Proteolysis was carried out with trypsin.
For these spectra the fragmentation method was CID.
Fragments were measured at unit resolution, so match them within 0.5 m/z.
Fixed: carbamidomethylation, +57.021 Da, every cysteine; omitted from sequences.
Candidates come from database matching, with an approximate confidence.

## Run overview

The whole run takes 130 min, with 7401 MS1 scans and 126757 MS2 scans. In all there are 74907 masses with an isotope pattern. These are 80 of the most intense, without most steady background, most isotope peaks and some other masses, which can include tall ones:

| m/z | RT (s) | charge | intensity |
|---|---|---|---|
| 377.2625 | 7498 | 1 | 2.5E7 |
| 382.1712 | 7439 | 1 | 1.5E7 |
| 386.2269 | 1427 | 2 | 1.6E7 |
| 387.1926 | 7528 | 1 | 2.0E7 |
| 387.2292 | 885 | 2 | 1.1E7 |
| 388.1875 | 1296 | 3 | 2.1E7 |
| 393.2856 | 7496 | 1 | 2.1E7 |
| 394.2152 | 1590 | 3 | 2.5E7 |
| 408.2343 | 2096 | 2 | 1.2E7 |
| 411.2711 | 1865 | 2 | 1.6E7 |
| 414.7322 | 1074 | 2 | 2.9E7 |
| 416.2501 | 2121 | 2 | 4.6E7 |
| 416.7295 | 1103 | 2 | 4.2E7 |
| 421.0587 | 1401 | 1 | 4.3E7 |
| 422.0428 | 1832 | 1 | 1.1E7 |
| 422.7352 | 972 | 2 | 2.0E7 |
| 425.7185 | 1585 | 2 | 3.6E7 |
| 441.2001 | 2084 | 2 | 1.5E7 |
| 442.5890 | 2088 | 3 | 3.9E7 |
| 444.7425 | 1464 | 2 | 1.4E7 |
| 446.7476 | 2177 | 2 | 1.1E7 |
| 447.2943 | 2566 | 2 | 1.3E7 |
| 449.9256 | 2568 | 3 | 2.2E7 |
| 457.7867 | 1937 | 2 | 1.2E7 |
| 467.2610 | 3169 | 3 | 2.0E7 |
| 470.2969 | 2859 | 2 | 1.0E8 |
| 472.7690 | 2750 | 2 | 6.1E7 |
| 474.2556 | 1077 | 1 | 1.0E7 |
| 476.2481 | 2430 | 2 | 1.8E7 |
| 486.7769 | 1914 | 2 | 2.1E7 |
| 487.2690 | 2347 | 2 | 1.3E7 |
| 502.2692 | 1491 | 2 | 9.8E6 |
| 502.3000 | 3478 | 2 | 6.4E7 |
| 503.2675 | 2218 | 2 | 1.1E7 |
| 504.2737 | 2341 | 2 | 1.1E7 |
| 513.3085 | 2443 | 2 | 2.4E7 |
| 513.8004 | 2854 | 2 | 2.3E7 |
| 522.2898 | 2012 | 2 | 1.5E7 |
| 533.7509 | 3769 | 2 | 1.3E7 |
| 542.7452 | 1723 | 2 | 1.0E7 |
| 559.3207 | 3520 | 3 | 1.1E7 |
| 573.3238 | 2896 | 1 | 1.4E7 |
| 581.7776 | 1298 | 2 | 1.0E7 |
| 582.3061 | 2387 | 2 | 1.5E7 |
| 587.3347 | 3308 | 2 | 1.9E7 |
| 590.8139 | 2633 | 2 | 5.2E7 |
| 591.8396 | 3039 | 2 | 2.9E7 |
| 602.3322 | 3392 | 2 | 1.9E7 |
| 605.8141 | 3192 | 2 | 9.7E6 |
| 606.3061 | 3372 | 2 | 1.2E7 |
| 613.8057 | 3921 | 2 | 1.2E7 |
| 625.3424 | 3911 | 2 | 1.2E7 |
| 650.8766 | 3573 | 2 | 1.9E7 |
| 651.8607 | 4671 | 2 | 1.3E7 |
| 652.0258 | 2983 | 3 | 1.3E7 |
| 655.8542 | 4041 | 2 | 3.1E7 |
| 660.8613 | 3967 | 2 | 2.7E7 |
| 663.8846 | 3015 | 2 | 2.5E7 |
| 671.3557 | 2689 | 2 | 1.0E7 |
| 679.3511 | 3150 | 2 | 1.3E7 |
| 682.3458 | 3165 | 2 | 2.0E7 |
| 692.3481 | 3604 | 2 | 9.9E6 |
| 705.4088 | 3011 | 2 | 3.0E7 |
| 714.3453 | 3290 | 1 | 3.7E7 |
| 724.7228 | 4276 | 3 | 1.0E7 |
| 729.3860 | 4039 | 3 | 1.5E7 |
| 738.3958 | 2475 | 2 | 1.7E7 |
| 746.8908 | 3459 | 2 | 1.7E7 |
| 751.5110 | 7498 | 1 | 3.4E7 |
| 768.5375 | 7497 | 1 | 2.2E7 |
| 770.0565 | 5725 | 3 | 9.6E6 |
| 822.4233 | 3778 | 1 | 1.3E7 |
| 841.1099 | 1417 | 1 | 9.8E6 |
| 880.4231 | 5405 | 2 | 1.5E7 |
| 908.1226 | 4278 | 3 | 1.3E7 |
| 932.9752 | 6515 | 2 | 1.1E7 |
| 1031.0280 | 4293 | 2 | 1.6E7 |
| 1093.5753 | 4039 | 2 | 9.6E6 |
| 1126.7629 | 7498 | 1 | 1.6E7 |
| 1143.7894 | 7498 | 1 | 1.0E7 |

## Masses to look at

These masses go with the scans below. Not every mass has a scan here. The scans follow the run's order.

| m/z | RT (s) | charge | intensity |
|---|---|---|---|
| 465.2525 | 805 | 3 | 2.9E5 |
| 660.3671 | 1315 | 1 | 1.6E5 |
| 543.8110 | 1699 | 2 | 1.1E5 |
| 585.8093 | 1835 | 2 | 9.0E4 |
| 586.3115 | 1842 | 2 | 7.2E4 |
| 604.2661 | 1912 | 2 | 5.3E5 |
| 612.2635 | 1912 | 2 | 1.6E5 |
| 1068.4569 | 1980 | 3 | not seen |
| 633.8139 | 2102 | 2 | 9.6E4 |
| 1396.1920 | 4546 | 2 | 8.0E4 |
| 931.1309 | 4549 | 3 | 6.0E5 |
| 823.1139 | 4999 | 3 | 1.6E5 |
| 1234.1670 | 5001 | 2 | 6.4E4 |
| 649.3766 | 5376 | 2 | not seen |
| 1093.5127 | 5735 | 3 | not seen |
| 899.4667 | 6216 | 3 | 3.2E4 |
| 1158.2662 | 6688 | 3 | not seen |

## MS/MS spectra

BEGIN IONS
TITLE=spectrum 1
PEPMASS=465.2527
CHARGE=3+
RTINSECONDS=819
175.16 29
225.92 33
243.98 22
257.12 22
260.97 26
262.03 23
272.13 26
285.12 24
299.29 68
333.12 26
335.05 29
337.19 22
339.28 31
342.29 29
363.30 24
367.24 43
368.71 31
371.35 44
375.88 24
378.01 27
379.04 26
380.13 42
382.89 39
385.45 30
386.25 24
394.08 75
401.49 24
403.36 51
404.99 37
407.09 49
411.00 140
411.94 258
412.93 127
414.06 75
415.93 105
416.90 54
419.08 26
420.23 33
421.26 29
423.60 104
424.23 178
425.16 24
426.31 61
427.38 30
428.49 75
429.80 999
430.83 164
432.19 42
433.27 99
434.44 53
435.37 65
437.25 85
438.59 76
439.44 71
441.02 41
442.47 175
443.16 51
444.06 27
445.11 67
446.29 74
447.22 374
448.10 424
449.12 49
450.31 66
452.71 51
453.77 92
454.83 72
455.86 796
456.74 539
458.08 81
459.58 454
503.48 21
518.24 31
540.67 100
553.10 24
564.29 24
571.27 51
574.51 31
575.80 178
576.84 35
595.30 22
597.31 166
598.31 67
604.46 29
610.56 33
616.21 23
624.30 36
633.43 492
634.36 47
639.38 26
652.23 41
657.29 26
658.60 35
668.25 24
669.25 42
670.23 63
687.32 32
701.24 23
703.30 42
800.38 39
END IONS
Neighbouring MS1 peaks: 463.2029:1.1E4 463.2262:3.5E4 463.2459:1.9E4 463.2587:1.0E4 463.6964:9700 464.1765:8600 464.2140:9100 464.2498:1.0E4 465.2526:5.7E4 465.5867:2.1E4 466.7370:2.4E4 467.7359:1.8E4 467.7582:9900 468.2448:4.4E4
Interpretation: KDAPAGEKPEPVR
Estimated probability: 99%
Interpreted peaks: 633.43 [y12^2], 459.58 [parent-H2O^3], 448.10 [b9^2], 575.80 [y11^2], 597.31 [y5], 540.67 [y10^2], 598.31 [y5 M+1], 669.25 [b7], 175.16 [y1]

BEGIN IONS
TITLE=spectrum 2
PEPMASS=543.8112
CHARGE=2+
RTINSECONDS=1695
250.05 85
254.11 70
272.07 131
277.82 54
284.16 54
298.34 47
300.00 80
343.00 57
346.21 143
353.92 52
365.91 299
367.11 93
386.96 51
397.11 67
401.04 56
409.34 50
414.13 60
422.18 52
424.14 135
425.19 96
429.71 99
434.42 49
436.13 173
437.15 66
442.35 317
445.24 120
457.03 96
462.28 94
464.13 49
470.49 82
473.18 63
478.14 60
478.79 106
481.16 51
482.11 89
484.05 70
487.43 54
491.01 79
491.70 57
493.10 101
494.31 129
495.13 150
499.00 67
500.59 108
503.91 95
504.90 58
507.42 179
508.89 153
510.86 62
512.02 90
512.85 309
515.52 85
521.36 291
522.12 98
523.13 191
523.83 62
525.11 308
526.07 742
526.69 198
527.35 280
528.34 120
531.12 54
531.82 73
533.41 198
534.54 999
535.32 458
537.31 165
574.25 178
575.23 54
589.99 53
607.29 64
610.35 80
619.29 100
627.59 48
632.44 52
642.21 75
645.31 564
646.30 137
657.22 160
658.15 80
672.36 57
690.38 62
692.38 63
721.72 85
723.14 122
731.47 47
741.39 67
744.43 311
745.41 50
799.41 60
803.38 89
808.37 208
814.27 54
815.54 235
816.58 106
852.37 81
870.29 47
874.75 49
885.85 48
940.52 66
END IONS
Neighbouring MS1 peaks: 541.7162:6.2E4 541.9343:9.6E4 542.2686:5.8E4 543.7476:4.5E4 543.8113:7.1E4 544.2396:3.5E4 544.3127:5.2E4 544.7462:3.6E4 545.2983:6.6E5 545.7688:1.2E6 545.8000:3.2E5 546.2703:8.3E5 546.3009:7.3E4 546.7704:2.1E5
Interpretation: ATVAVAEVQAK
Estimated probability: 99%
Interpreted peaks: 534.54 [parent-H2O^2], 645.31 [y6], 442.35 [b5], 744.43 [y7], 815.54 [y8], 574.25 [y5], 346.21 [y3], 646.30 [y6 M+1], 272.07 [b3], 445.24 [y4], 816.58 [y8 M+1], 852.37 [b9-NH3], 642.21 [b7], 254.11 [b3-H2O], 741.39 [b8], 940.52 [b10], 575.23 [y5 M+1], 745.41 [y7 M+1]

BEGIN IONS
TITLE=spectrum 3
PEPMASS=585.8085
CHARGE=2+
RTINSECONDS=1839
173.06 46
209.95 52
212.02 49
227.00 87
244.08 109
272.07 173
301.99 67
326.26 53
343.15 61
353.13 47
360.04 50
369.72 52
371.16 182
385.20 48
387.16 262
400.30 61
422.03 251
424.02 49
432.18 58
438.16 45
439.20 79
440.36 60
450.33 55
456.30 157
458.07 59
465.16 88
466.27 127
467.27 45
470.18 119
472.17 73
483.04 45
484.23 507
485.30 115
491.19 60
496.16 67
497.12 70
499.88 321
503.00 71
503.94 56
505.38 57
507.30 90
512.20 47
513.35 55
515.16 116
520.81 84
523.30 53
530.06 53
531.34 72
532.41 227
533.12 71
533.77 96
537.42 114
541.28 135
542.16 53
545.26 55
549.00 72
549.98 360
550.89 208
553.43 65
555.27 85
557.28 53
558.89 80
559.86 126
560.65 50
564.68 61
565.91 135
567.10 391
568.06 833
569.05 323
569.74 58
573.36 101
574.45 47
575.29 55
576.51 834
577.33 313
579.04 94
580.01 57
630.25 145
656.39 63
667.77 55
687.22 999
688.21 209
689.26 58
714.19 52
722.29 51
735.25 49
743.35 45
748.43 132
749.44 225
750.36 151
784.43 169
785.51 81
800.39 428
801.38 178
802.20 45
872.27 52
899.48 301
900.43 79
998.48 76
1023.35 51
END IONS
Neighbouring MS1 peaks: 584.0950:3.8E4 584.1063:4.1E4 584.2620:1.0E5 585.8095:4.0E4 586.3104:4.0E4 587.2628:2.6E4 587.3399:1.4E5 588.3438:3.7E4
Interpretation: TAVVIGDQPDR
Estimated probability: 99%
Interpreted peaks: 687.22 [y6], 576.51 [parent-H2O^2], 484.23 [b5], 800.39 [y7], 499.88 [y9^2], 899.48 [y8], 387.16 [y3], 688.21 [y6 M+1], 371.16 [b4], 801.38 [y7 M+1], 272.07 [b3], 784.43 [b8], 456.30 [a5], 630.25 [y5], 541.28 [b6], 466.27 [b5-H2O], 515.16 [y4], 485.30 [b5 M+1], 244.08 [a3], 785.51 [b8 M+1], 900.43 [y8 M+1], 998.48 [y9], 656.39 [b7], 343.15 [a4], 513.35 [a6], 542.16 [b6 M+1], 523.30 [b6-H2O], 353.13 [b4-H2O], 173.06 [b2], 467.27 [b5-H2O M+1]

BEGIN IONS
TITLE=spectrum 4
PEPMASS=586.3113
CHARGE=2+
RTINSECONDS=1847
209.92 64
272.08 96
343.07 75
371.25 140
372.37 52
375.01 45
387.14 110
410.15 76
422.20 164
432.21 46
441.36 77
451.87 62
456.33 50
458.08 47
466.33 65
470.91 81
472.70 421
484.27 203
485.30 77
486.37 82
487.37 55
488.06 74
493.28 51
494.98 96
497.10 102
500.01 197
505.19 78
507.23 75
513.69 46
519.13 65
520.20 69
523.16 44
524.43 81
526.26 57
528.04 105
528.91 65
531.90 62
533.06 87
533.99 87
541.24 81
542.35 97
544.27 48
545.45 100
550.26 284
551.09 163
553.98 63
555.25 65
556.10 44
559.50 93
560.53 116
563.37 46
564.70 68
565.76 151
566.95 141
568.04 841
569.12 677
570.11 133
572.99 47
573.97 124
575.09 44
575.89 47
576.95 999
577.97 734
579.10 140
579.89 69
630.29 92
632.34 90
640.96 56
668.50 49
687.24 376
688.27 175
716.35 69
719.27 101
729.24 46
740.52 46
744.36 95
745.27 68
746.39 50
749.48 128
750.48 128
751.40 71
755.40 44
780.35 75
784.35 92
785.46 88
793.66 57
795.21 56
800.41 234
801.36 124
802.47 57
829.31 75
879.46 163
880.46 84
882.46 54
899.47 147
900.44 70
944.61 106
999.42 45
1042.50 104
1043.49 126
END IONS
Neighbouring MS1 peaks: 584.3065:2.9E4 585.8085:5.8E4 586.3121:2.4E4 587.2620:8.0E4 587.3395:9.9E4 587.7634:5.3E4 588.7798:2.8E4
Interpretation: TAVVIGDQPDR as its M+1 isotope
Estimated probability: 99%
Interpreted peaks: 576.95 [parent-H2O^2], 687.24 [y6], 800.41 [y7], 484.27 [b5], 500.01 [y9^2], 688.27 [y6 M+1], 899.47 [y8], 371.25 [b4], 801.36 [y7 M+1], 387.14 [y3], 272.08 [b3], 630.29 [y5], 784.35 [b8], 541.24 [b6], 485.30 [b5 M+1], 900.44 [y8 M+1], 466.33 [b5-H2O], 882.46 [y8-NH3], 456.33 [a5]

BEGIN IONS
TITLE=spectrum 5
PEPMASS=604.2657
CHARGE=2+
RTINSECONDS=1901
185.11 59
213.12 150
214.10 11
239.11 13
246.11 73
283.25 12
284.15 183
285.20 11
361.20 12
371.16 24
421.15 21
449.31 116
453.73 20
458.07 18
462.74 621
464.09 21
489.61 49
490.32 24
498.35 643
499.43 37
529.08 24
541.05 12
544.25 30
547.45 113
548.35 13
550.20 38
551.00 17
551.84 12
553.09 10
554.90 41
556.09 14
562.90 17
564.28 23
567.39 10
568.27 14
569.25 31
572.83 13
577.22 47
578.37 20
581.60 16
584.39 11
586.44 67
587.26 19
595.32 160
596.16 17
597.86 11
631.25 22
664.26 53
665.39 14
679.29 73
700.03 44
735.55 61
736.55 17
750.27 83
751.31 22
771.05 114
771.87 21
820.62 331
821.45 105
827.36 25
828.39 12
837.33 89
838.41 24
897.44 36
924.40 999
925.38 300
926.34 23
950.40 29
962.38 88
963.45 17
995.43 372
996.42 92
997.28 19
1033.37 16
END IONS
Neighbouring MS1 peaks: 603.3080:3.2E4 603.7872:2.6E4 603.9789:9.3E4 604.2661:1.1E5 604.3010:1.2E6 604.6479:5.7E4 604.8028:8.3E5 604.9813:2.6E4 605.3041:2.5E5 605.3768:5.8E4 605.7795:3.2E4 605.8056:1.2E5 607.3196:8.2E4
Interpretation: AGELSAEEMDR
Estimated probability: 90%
Interpreted peaks: 595.32 [parent-H2O^2], 837.33 [y7], 750.27 [y6], 679.29 [y5], 550.20 [y4], 950.40 [y8], 529.08 [b6], 838.41 [y7 M+1], 371.16 [b4], 751.31 [y6 M+1], 421.15 [y3]

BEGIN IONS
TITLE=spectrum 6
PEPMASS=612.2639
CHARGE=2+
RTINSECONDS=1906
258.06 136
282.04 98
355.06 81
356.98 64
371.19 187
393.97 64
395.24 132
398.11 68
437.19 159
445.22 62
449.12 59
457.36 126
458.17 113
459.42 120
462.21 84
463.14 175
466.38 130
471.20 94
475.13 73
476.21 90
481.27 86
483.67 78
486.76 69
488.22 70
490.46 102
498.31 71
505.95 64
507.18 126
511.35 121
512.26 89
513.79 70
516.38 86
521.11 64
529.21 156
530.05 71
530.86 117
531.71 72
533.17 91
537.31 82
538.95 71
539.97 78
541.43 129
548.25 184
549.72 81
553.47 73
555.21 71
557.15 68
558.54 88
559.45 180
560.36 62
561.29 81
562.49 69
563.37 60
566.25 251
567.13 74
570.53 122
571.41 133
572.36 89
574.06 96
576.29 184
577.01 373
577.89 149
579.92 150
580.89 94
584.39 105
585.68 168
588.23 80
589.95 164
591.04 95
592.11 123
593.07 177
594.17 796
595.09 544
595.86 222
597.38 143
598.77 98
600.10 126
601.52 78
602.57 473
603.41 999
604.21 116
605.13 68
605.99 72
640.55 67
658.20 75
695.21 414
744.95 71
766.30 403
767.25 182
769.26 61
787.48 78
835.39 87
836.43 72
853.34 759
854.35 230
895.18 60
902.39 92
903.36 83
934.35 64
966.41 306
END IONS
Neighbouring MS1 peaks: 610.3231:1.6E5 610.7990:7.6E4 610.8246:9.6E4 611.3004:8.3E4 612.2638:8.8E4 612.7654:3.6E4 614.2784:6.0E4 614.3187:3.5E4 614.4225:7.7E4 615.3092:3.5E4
Against scan 5, the neutral mass is about 16.00 Da heavier. Recurring here: scan 5's b4 and b6. Shifted by that mass: that scan's y3 to 437.19, y4 to 566.25, y5 to 695.21, y6 to 766.30, y7 to 853.34.
Interpretation: AGELSAEEM(ox)DR
Estimated probability: 99%
Interpreted peaks: 603.41 [parent-H2O^2], 853.34 [y7], 695.21 [y5], 766.30 [y6], 577.01 [y10^2], 966.41 [y8], 566.25 [y4], 854.35 [y7 M+1], 371.19 [b4], 548.25 [y4-H2O or y9^2], 767.25 [y6 M+1], 437.19 [y3], 529.21 [b6], 258.06 [b3], 787.48 [b8], 483.67 [y8^2], 567.13 [y4 M+1], 530.05 [b6 M+1], 934.35 [b9], 769.26 [b8-H2O]

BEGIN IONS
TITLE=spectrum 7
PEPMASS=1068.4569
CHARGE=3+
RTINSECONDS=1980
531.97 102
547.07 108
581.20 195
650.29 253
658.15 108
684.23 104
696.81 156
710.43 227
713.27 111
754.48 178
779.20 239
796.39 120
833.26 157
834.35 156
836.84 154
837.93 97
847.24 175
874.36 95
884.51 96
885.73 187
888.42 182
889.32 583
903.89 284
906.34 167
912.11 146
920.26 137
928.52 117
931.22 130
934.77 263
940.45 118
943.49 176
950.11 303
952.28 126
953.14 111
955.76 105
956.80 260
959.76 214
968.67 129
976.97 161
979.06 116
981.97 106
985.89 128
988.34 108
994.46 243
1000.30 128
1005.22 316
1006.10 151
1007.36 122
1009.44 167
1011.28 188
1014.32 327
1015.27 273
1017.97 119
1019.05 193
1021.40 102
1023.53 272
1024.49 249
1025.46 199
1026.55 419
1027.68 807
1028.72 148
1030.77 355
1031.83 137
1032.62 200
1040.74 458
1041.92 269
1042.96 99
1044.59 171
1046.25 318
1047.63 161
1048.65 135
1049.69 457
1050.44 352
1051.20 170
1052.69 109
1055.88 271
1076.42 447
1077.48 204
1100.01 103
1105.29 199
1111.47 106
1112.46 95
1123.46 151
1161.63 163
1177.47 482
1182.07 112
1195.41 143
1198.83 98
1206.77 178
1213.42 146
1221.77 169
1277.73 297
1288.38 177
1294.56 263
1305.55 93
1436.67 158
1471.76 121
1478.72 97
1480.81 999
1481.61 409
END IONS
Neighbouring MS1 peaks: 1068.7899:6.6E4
Interpretation: IGQHMQGGGGAAGGDSGSSGGGDQTPEAEYQDPK
Estimated probability: 90%
Interpreted peaks: 1480.81 [b32^2], 1177.47 [y10], 1076.42 [y9], 1030.77 [y33^3], 1014.32 [b24^2], 950.11 [b23^2], 1277.73 [b29^2], 1294.56 [b15], 650.29 [y5], 994.46 [b11], 779.20 [y6], 1077.48 [y9 M+1], 912.11 [y18^2], 1305.55 [y11]

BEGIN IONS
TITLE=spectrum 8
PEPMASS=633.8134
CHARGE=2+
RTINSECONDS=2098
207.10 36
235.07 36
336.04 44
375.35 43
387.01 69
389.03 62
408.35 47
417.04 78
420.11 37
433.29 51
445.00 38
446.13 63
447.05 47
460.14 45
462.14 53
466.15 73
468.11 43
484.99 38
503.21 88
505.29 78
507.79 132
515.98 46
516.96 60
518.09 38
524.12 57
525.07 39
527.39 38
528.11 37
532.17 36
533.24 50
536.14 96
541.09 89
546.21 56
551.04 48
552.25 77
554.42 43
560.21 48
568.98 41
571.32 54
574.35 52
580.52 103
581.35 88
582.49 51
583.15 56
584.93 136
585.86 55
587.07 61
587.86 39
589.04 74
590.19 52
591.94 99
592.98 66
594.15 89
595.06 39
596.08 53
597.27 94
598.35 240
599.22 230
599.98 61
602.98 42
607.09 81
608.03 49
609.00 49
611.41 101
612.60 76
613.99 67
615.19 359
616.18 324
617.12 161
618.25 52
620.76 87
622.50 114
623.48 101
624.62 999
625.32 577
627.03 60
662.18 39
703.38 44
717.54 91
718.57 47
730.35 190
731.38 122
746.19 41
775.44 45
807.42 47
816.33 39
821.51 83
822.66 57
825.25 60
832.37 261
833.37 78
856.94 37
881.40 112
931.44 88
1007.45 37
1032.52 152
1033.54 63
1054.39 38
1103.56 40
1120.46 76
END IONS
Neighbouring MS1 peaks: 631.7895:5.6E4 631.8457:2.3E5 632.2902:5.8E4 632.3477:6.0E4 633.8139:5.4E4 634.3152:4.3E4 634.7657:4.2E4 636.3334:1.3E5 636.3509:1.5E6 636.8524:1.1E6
Interpretation: YATVEEAGEGIK
Estimated probability: 99%
Interpreted peaks: 624.62 [parent-H2O^2], 832.37 [y8], 1032.52 [y10], 507.79 [y10-H2O^2], 536.14 [a5], 503.21 [y5], 931.44 [y9], 821.51 [b8], 833.37 [y8 M+1], 1120.46 [b11], 446.13 [y4], 1033.54 [y10 M+1], 822.66 [b8 M+1], 546.21 [b5-H2O], 574.35 [y6], 336.04 [b3], 703.38 [y7], 1103.56 [y11], 1007.45 [b10], 207.10 [a2], 235.07 [b2]

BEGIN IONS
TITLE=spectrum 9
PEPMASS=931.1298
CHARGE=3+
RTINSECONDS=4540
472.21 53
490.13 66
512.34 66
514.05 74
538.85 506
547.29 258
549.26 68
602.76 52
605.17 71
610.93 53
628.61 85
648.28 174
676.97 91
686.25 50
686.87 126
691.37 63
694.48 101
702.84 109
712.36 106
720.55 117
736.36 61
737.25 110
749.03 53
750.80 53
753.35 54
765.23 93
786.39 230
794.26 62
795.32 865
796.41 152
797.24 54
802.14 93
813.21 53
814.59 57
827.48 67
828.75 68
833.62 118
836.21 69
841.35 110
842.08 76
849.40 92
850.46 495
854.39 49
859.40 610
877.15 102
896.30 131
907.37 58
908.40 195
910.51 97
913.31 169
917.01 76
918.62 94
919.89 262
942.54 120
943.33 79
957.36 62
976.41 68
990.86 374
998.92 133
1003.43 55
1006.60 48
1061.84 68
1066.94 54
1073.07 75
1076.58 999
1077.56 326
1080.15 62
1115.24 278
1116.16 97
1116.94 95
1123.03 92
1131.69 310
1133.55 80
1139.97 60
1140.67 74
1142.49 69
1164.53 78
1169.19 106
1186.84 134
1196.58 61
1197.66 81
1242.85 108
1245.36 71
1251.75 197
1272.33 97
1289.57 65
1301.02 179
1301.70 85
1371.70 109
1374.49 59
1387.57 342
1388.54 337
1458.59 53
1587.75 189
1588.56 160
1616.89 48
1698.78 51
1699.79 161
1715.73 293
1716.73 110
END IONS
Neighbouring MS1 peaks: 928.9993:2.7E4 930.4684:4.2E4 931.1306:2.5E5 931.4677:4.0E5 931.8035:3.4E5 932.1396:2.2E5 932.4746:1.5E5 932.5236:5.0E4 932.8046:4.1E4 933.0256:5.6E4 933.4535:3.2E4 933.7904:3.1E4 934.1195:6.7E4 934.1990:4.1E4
Interpretation: SLPTDPTTTNM(ox)LVAEQPAIFTGSEVR
Estimated probability: 99%
Interpreted peaks: 1076.58 [y10], 795.32 [y7], 538.85 [y10^2], 1387.57 [b13], 1388.54 [b13 M+1], 1077.56 [y10 M+1], 1715.73 [b16], 547.29 [y5], 908.40 [y8], 1587.75 [b15], 648.28 [y6], 1588.56 [b15 M+1], 796.41 [y7 M+1], 998.92 [b19^2], 896.30 [b9-H2O], 942.54 [b18^2], 1716.73 [b16 M+1], 702.84 [y13^2], 712.36 [b7], 1123.03 [b21^2], 849.40 [b16-H2O^2], 514.05 [b5], 1142.49 [b22-H2O^2], 794.26 [b15^2], 1458.59 [b14], 472.21 [y4-H2O], 813.21 [b8], 602.76 [y11^2], 1698.78 [b16-NH3], 1616.89 [y15]

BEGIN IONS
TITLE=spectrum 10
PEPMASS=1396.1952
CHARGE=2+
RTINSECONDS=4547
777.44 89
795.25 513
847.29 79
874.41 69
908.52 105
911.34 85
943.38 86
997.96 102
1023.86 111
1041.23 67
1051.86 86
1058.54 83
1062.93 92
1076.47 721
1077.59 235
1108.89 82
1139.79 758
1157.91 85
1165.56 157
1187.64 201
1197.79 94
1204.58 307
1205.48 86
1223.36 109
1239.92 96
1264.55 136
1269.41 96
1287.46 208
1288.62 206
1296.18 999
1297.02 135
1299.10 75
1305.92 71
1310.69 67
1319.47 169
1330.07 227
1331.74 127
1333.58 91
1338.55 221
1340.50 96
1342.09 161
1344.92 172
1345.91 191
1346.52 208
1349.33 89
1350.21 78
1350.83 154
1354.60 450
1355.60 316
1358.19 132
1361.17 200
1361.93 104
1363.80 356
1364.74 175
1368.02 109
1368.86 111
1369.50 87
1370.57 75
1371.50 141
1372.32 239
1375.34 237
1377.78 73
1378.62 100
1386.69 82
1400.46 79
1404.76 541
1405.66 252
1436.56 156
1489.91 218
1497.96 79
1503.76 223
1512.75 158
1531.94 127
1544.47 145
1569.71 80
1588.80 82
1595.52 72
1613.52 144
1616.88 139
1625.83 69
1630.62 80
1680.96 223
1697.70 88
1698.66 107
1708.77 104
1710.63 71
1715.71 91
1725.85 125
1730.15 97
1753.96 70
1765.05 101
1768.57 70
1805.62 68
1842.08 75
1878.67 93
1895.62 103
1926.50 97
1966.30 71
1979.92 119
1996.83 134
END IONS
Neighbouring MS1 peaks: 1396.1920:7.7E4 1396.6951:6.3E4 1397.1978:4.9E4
Same neutral mass as scan 9, in a different charge state and at about the same time. Recurring here: that scan's b16, y7, y8, y10 and y15.
Interpretation: SLPTDPTTTNM(ox)LVAEQPAIFTGSEVR
Estimated probability: 90%
Interpreted peaks: 1296.18 [y24^2], 1139.79 [y21^2], 1076.47 [y10], 1404.76 [y13], 795.25 [y7], 1204.58 [y11], 1405.66 [y13 M+1], 1077.59 [y10 M+1], 1503.76 [y14], 1187.64 [y11-NH3], 1616.88 [y15], 1996.83 [b19], 1979.92 [b19-NH3], 1698.66 [b16-NH3], 908.52 [y8], 1333.58 [y12], 1715.71 [b16], 777.44 [y7-H2O], 1697.70 [b16-H2O], 1205.48 [y11 M+1], 1058.54 [y10-H2O], 1569.71 [b15-H2O]

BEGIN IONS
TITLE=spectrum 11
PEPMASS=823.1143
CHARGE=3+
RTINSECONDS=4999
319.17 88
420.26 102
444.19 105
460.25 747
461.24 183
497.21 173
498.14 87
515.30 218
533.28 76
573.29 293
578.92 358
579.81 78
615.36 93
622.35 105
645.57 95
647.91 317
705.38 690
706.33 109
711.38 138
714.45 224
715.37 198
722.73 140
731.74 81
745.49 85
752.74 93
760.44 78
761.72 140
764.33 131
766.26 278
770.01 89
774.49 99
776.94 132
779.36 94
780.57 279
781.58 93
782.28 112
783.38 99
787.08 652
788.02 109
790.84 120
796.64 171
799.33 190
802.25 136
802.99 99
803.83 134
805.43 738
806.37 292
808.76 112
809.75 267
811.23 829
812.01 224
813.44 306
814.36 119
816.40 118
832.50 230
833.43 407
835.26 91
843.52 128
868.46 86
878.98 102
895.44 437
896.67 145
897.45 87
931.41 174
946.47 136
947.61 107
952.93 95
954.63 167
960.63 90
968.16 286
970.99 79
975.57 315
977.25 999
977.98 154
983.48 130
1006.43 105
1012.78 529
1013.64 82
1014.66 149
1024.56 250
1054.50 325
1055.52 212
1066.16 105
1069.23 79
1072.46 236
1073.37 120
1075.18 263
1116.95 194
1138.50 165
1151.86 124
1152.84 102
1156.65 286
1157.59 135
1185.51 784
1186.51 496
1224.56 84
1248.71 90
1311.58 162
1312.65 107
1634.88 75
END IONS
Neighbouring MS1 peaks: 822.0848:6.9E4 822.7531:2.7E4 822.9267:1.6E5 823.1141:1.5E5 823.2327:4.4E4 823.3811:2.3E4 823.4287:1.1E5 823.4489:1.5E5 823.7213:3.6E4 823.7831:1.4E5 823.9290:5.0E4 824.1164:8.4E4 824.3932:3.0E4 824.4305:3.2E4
Interpretation: GDGTLAPVAIELSSPLIQGDLTTAK
Estimated probability: 99%
Interpreted peaks: 977.25 [y19^2], 705.38 [y7], 787.08 [y15^2], 1012.78 [y20^2], 895.44 [b10], 833.43 [y8], 578.92 [y11^2], 968.16 [b20^2 or y19-H2O^2], 1156.65 [y11], 1075.18 [b22^2], 1024.56 [b11], 515.30 [b6 or y5-H2O], 497.21 [b6-H2O], 1311.58 [b14], 722.73 [y14^2], 711.38 [b8], 946.47 [y9], 1157.59 [y11 M+1], 843.52 [y16^2], 816.40 [y8-NH3], 706.33 [y7 M+1], 1312.65 [b14 M+1], 622.35 [y12^2], 1066.16 [b22-H2O^2], 444.19 [b5], 878.98 [y17^2], 420.26 [y4], 319.17 [y3], 1224.56 [b13], 1069.23 [y21^2], 533.28 [y5], 1634.88 [b17]

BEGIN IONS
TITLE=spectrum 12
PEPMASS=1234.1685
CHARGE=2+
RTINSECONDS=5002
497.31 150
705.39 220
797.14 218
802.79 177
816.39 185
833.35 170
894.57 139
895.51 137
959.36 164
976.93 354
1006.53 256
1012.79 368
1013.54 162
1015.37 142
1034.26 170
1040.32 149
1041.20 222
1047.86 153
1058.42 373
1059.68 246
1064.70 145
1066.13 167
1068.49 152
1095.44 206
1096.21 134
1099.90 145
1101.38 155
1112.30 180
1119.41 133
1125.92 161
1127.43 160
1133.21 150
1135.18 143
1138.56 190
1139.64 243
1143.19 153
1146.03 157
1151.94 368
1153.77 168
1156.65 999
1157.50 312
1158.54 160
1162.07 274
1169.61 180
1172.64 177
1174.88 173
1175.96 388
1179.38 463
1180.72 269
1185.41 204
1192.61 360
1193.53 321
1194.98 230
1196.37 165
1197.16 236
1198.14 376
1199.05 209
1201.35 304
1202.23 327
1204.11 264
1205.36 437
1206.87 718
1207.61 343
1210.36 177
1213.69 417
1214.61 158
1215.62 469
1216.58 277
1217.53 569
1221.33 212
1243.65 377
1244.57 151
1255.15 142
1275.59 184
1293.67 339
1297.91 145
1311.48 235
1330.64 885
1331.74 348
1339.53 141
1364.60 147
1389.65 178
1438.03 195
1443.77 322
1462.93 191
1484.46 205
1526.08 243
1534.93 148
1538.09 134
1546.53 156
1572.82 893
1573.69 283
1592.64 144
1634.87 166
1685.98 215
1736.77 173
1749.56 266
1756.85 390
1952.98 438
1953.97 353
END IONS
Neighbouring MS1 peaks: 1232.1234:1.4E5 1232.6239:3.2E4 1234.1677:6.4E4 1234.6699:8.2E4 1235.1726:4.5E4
The same neutral mass as scan 11, at another charge and at about the same time. Shared peaks include that scan's b17, y7, y8, y11, y19^2 and y20^2.
Interpretation: GDGTLAPVAIELSSPLIQGDLTTAK
Estimated probability: 99%
Interpreted peaks: 1156.65 [y11], 1572.82 [y15], 1330.64 [y13], 1952.98 [y19], 1756.85 [y17], 1243.65 [y12], 1012.79 [y20^2], 976.93 [y19^2], 1953.97 [y19 M+1], 1331.74 [y13 M+1], 1293.67 [b14-H2O], 1443.77 [y14], 1157.50 [y11 M+1], 1573.69 [y15 M+1], 1006.53 [b11-H2O], 1059.68 [y10], 1139.64 [y11-NH3], 705.39 [y7], 1685.98 [y16], 816.39 [y8-NH3], 833.35 [y8], 1634.87 [b17], 1244.57 [y12 M+1]

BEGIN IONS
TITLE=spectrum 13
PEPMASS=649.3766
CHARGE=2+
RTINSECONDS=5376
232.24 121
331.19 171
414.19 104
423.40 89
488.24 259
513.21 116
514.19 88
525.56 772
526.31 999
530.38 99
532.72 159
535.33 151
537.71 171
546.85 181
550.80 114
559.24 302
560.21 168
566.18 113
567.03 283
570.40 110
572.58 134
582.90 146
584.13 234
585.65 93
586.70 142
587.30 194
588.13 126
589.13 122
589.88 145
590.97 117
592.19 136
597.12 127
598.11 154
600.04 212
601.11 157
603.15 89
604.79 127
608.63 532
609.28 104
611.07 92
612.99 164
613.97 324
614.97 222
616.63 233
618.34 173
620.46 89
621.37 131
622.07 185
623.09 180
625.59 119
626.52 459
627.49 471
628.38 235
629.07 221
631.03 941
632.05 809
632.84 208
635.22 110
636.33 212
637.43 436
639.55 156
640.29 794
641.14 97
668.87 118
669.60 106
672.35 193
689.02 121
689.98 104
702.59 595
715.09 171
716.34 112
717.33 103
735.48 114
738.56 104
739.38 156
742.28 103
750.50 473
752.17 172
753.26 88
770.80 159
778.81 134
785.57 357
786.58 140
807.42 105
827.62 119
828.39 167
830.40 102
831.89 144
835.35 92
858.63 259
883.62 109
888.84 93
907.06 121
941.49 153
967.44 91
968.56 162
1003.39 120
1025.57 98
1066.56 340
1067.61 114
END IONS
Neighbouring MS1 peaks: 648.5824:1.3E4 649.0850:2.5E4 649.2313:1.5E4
Interpretation: DIQGVLLDLVGR
Estimated probability: 99%
Interpreted peaks: 640.29 [parent-H2O^2], 626.52 [b6], 785.57 [y7], 1066.56 [b10], 559.24 [y5], 672.35 [y6], 331.19 [y3], 739.38 [b7], 941.49 [y9], 786.58 [y7 M+1], 232.24 [y2], 513.21 [b5], 1067.61 [b10 M+1], 414.19 [b4], 967.44 [b9]

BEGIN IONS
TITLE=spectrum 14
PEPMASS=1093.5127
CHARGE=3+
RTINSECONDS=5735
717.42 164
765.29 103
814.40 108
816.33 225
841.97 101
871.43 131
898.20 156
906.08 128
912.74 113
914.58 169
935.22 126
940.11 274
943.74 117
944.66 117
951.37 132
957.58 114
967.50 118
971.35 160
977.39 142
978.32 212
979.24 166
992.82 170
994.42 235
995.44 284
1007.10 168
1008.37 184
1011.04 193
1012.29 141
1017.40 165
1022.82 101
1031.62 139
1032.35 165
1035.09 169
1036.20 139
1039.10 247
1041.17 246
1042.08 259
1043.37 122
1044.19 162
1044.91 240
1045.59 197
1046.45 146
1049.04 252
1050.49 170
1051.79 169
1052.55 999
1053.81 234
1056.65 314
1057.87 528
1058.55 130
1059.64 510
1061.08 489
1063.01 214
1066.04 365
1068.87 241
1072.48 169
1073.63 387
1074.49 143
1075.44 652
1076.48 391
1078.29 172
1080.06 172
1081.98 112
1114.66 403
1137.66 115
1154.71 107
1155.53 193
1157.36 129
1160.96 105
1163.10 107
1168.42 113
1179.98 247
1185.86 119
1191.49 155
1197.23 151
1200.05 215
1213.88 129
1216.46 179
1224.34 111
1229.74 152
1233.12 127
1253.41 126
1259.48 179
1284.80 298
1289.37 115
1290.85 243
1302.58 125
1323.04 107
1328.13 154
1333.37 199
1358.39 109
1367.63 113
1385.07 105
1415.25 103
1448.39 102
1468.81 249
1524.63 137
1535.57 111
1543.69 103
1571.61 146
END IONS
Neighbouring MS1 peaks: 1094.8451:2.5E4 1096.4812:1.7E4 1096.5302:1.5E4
Interpretation: unknown

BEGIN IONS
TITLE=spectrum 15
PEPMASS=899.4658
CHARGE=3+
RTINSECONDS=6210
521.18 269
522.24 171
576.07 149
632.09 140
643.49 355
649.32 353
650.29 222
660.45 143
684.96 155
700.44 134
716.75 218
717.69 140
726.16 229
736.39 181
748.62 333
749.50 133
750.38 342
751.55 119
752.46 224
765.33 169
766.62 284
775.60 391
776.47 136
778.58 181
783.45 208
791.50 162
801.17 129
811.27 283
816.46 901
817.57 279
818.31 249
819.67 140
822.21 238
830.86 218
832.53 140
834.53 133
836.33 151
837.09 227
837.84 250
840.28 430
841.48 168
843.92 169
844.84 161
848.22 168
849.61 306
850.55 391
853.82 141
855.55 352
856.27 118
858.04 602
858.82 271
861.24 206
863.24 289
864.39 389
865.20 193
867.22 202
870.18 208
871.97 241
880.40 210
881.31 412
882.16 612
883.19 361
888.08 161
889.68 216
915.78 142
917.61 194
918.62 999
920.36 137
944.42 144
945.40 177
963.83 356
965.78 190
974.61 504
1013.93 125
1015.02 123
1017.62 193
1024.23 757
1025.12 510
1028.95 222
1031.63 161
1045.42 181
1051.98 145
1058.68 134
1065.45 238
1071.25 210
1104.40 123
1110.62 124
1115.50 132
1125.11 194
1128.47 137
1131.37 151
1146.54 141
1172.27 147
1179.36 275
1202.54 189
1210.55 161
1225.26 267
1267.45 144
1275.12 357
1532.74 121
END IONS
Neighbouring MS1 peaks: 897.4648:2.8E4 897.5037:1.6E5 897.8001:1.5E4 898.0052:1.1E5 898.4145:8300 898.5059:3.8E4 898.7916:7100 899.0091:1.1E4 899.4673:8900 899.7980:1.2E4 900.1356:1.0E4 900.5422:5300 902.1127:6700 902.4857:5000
Interpretation: SPTGSSLSAESVVTFVEVGLVQCLTK as its M+1 isotope
Estimated probability: 90%
Interpreted peaks: 918.62 [y8], 1024.23 [b21^2], 974.61 [b20^2], 840.28 [b17^2], 775.60 [b16^2], 1275.12 [b25^2], 643.49 [b14-H2O^2], 649.32 [y5], 748.62 [y6], 521.18 [y4], 726.16 [b15^2], 889.68 [b18^2], 917.61 [b10], 1017.62 [y9], 1202.54 [b13], 1146.54 [y10], 749.50 [y6 M+1]

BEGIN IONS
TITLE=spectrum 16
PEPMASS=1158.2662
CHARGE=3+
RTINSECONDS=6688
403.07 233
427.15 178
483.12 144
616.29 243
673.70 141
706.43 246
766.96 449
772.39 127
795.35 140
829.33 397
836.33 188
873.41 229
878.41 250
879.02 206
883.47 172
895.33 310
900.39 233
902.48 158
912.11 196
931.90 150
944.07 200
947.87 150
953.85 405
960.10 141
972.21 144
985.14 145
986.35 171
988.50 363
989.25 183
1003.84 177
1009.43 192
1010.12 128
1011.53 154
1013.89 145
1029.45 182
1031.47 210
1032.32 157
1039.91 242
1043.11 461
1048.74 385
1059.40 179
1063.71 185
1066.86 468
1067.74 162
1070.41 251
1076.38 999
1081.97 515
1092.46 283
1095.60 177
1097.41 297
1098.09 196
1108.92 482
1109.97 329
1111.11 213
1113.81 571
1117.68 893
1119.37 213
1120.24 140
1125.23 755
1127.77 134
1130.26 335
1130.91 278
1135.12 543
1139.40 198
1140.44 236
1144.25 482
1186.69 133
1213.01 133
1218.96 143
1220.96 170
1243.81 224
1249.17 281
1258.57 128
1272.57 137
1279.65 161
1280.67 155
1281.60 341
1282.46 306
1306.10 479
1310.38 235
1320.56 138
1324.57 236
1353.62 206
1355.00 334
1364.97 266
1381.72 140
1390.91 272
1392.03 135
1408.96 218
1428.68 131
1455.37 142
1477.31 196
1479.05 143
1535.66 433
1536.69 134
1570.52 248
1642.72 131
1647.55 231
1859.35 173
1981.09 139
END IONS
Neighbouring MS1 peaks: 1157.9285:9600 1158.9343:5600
Interpretation: SNIPANNSALIAIIADEDTVTGFLMAGVGNVDLR as its M+1 isotope
Estimated probability: 90%
Interpreted peaks: 1081.97 [b22-H2O^2], 1535.66 [b31^2], 829.33 [y8], 1097.41 [y21^2], 616.29 [y5], 900.39 [y9], 403.07 [y3], 1031.47 [y10], 912.11 [b18^2], 1095.60 [b11], 1279.65 [b13], 1032.32 [y10 M+1], 1280.67 [b13 M+1], 947.87 [y18^2], 483.12 [b5], 1381.72 [y27^2], 1428.68 [b29^2], 772.39 [y7]

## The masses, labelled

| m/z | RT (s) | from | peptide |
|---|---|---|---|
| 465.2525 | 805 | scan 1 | KDAPAGEKPEPVR |
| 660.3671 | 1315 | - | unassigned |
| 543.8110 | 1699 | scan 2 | ATVAVAEVQAK |
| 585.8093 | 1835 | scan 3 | TAVVIGDQPDR |
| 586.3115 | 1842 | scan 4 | TAVVIGDQPDR as its M+1 isotope |
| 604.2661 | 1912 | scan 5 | AGELSAEEMDR |
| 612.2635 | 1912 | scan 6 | AGELSAEEM(ox)DR |
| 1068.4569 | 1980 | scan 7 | IGQHMQGGGGAAGGDSGSSGGGDQTPEAEYQDPK |
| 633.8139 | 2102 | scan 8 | YATVEEAGEGIK |
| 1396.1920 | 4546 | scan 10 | SLPTDPTTTNM(ox)LVAEQPAIFTGSEVR |
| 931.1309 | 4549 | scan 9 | SLPTDPTTTNM(ox)LVAEQPAIFTGSEVR |
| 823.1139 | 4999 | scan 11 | GDGTLAPVAIELSSPLIQGDLTTAK |
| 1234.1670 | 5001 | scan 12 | GDGTLAPVAIELSSPLIQGDLTTAK |
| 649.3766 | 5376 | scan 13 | DIQGVLLDLVGR |
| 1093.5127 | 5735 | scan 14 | unassigned |
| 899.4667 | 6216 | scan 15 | SPTGSSLSAESVVTFVEVGLVQCLTK as its M+1 isotope |
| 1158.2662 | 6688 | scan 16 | SNIPANNSALIAIIADEDTVTGFLMAGVGNVDLR as its M+1 isotope |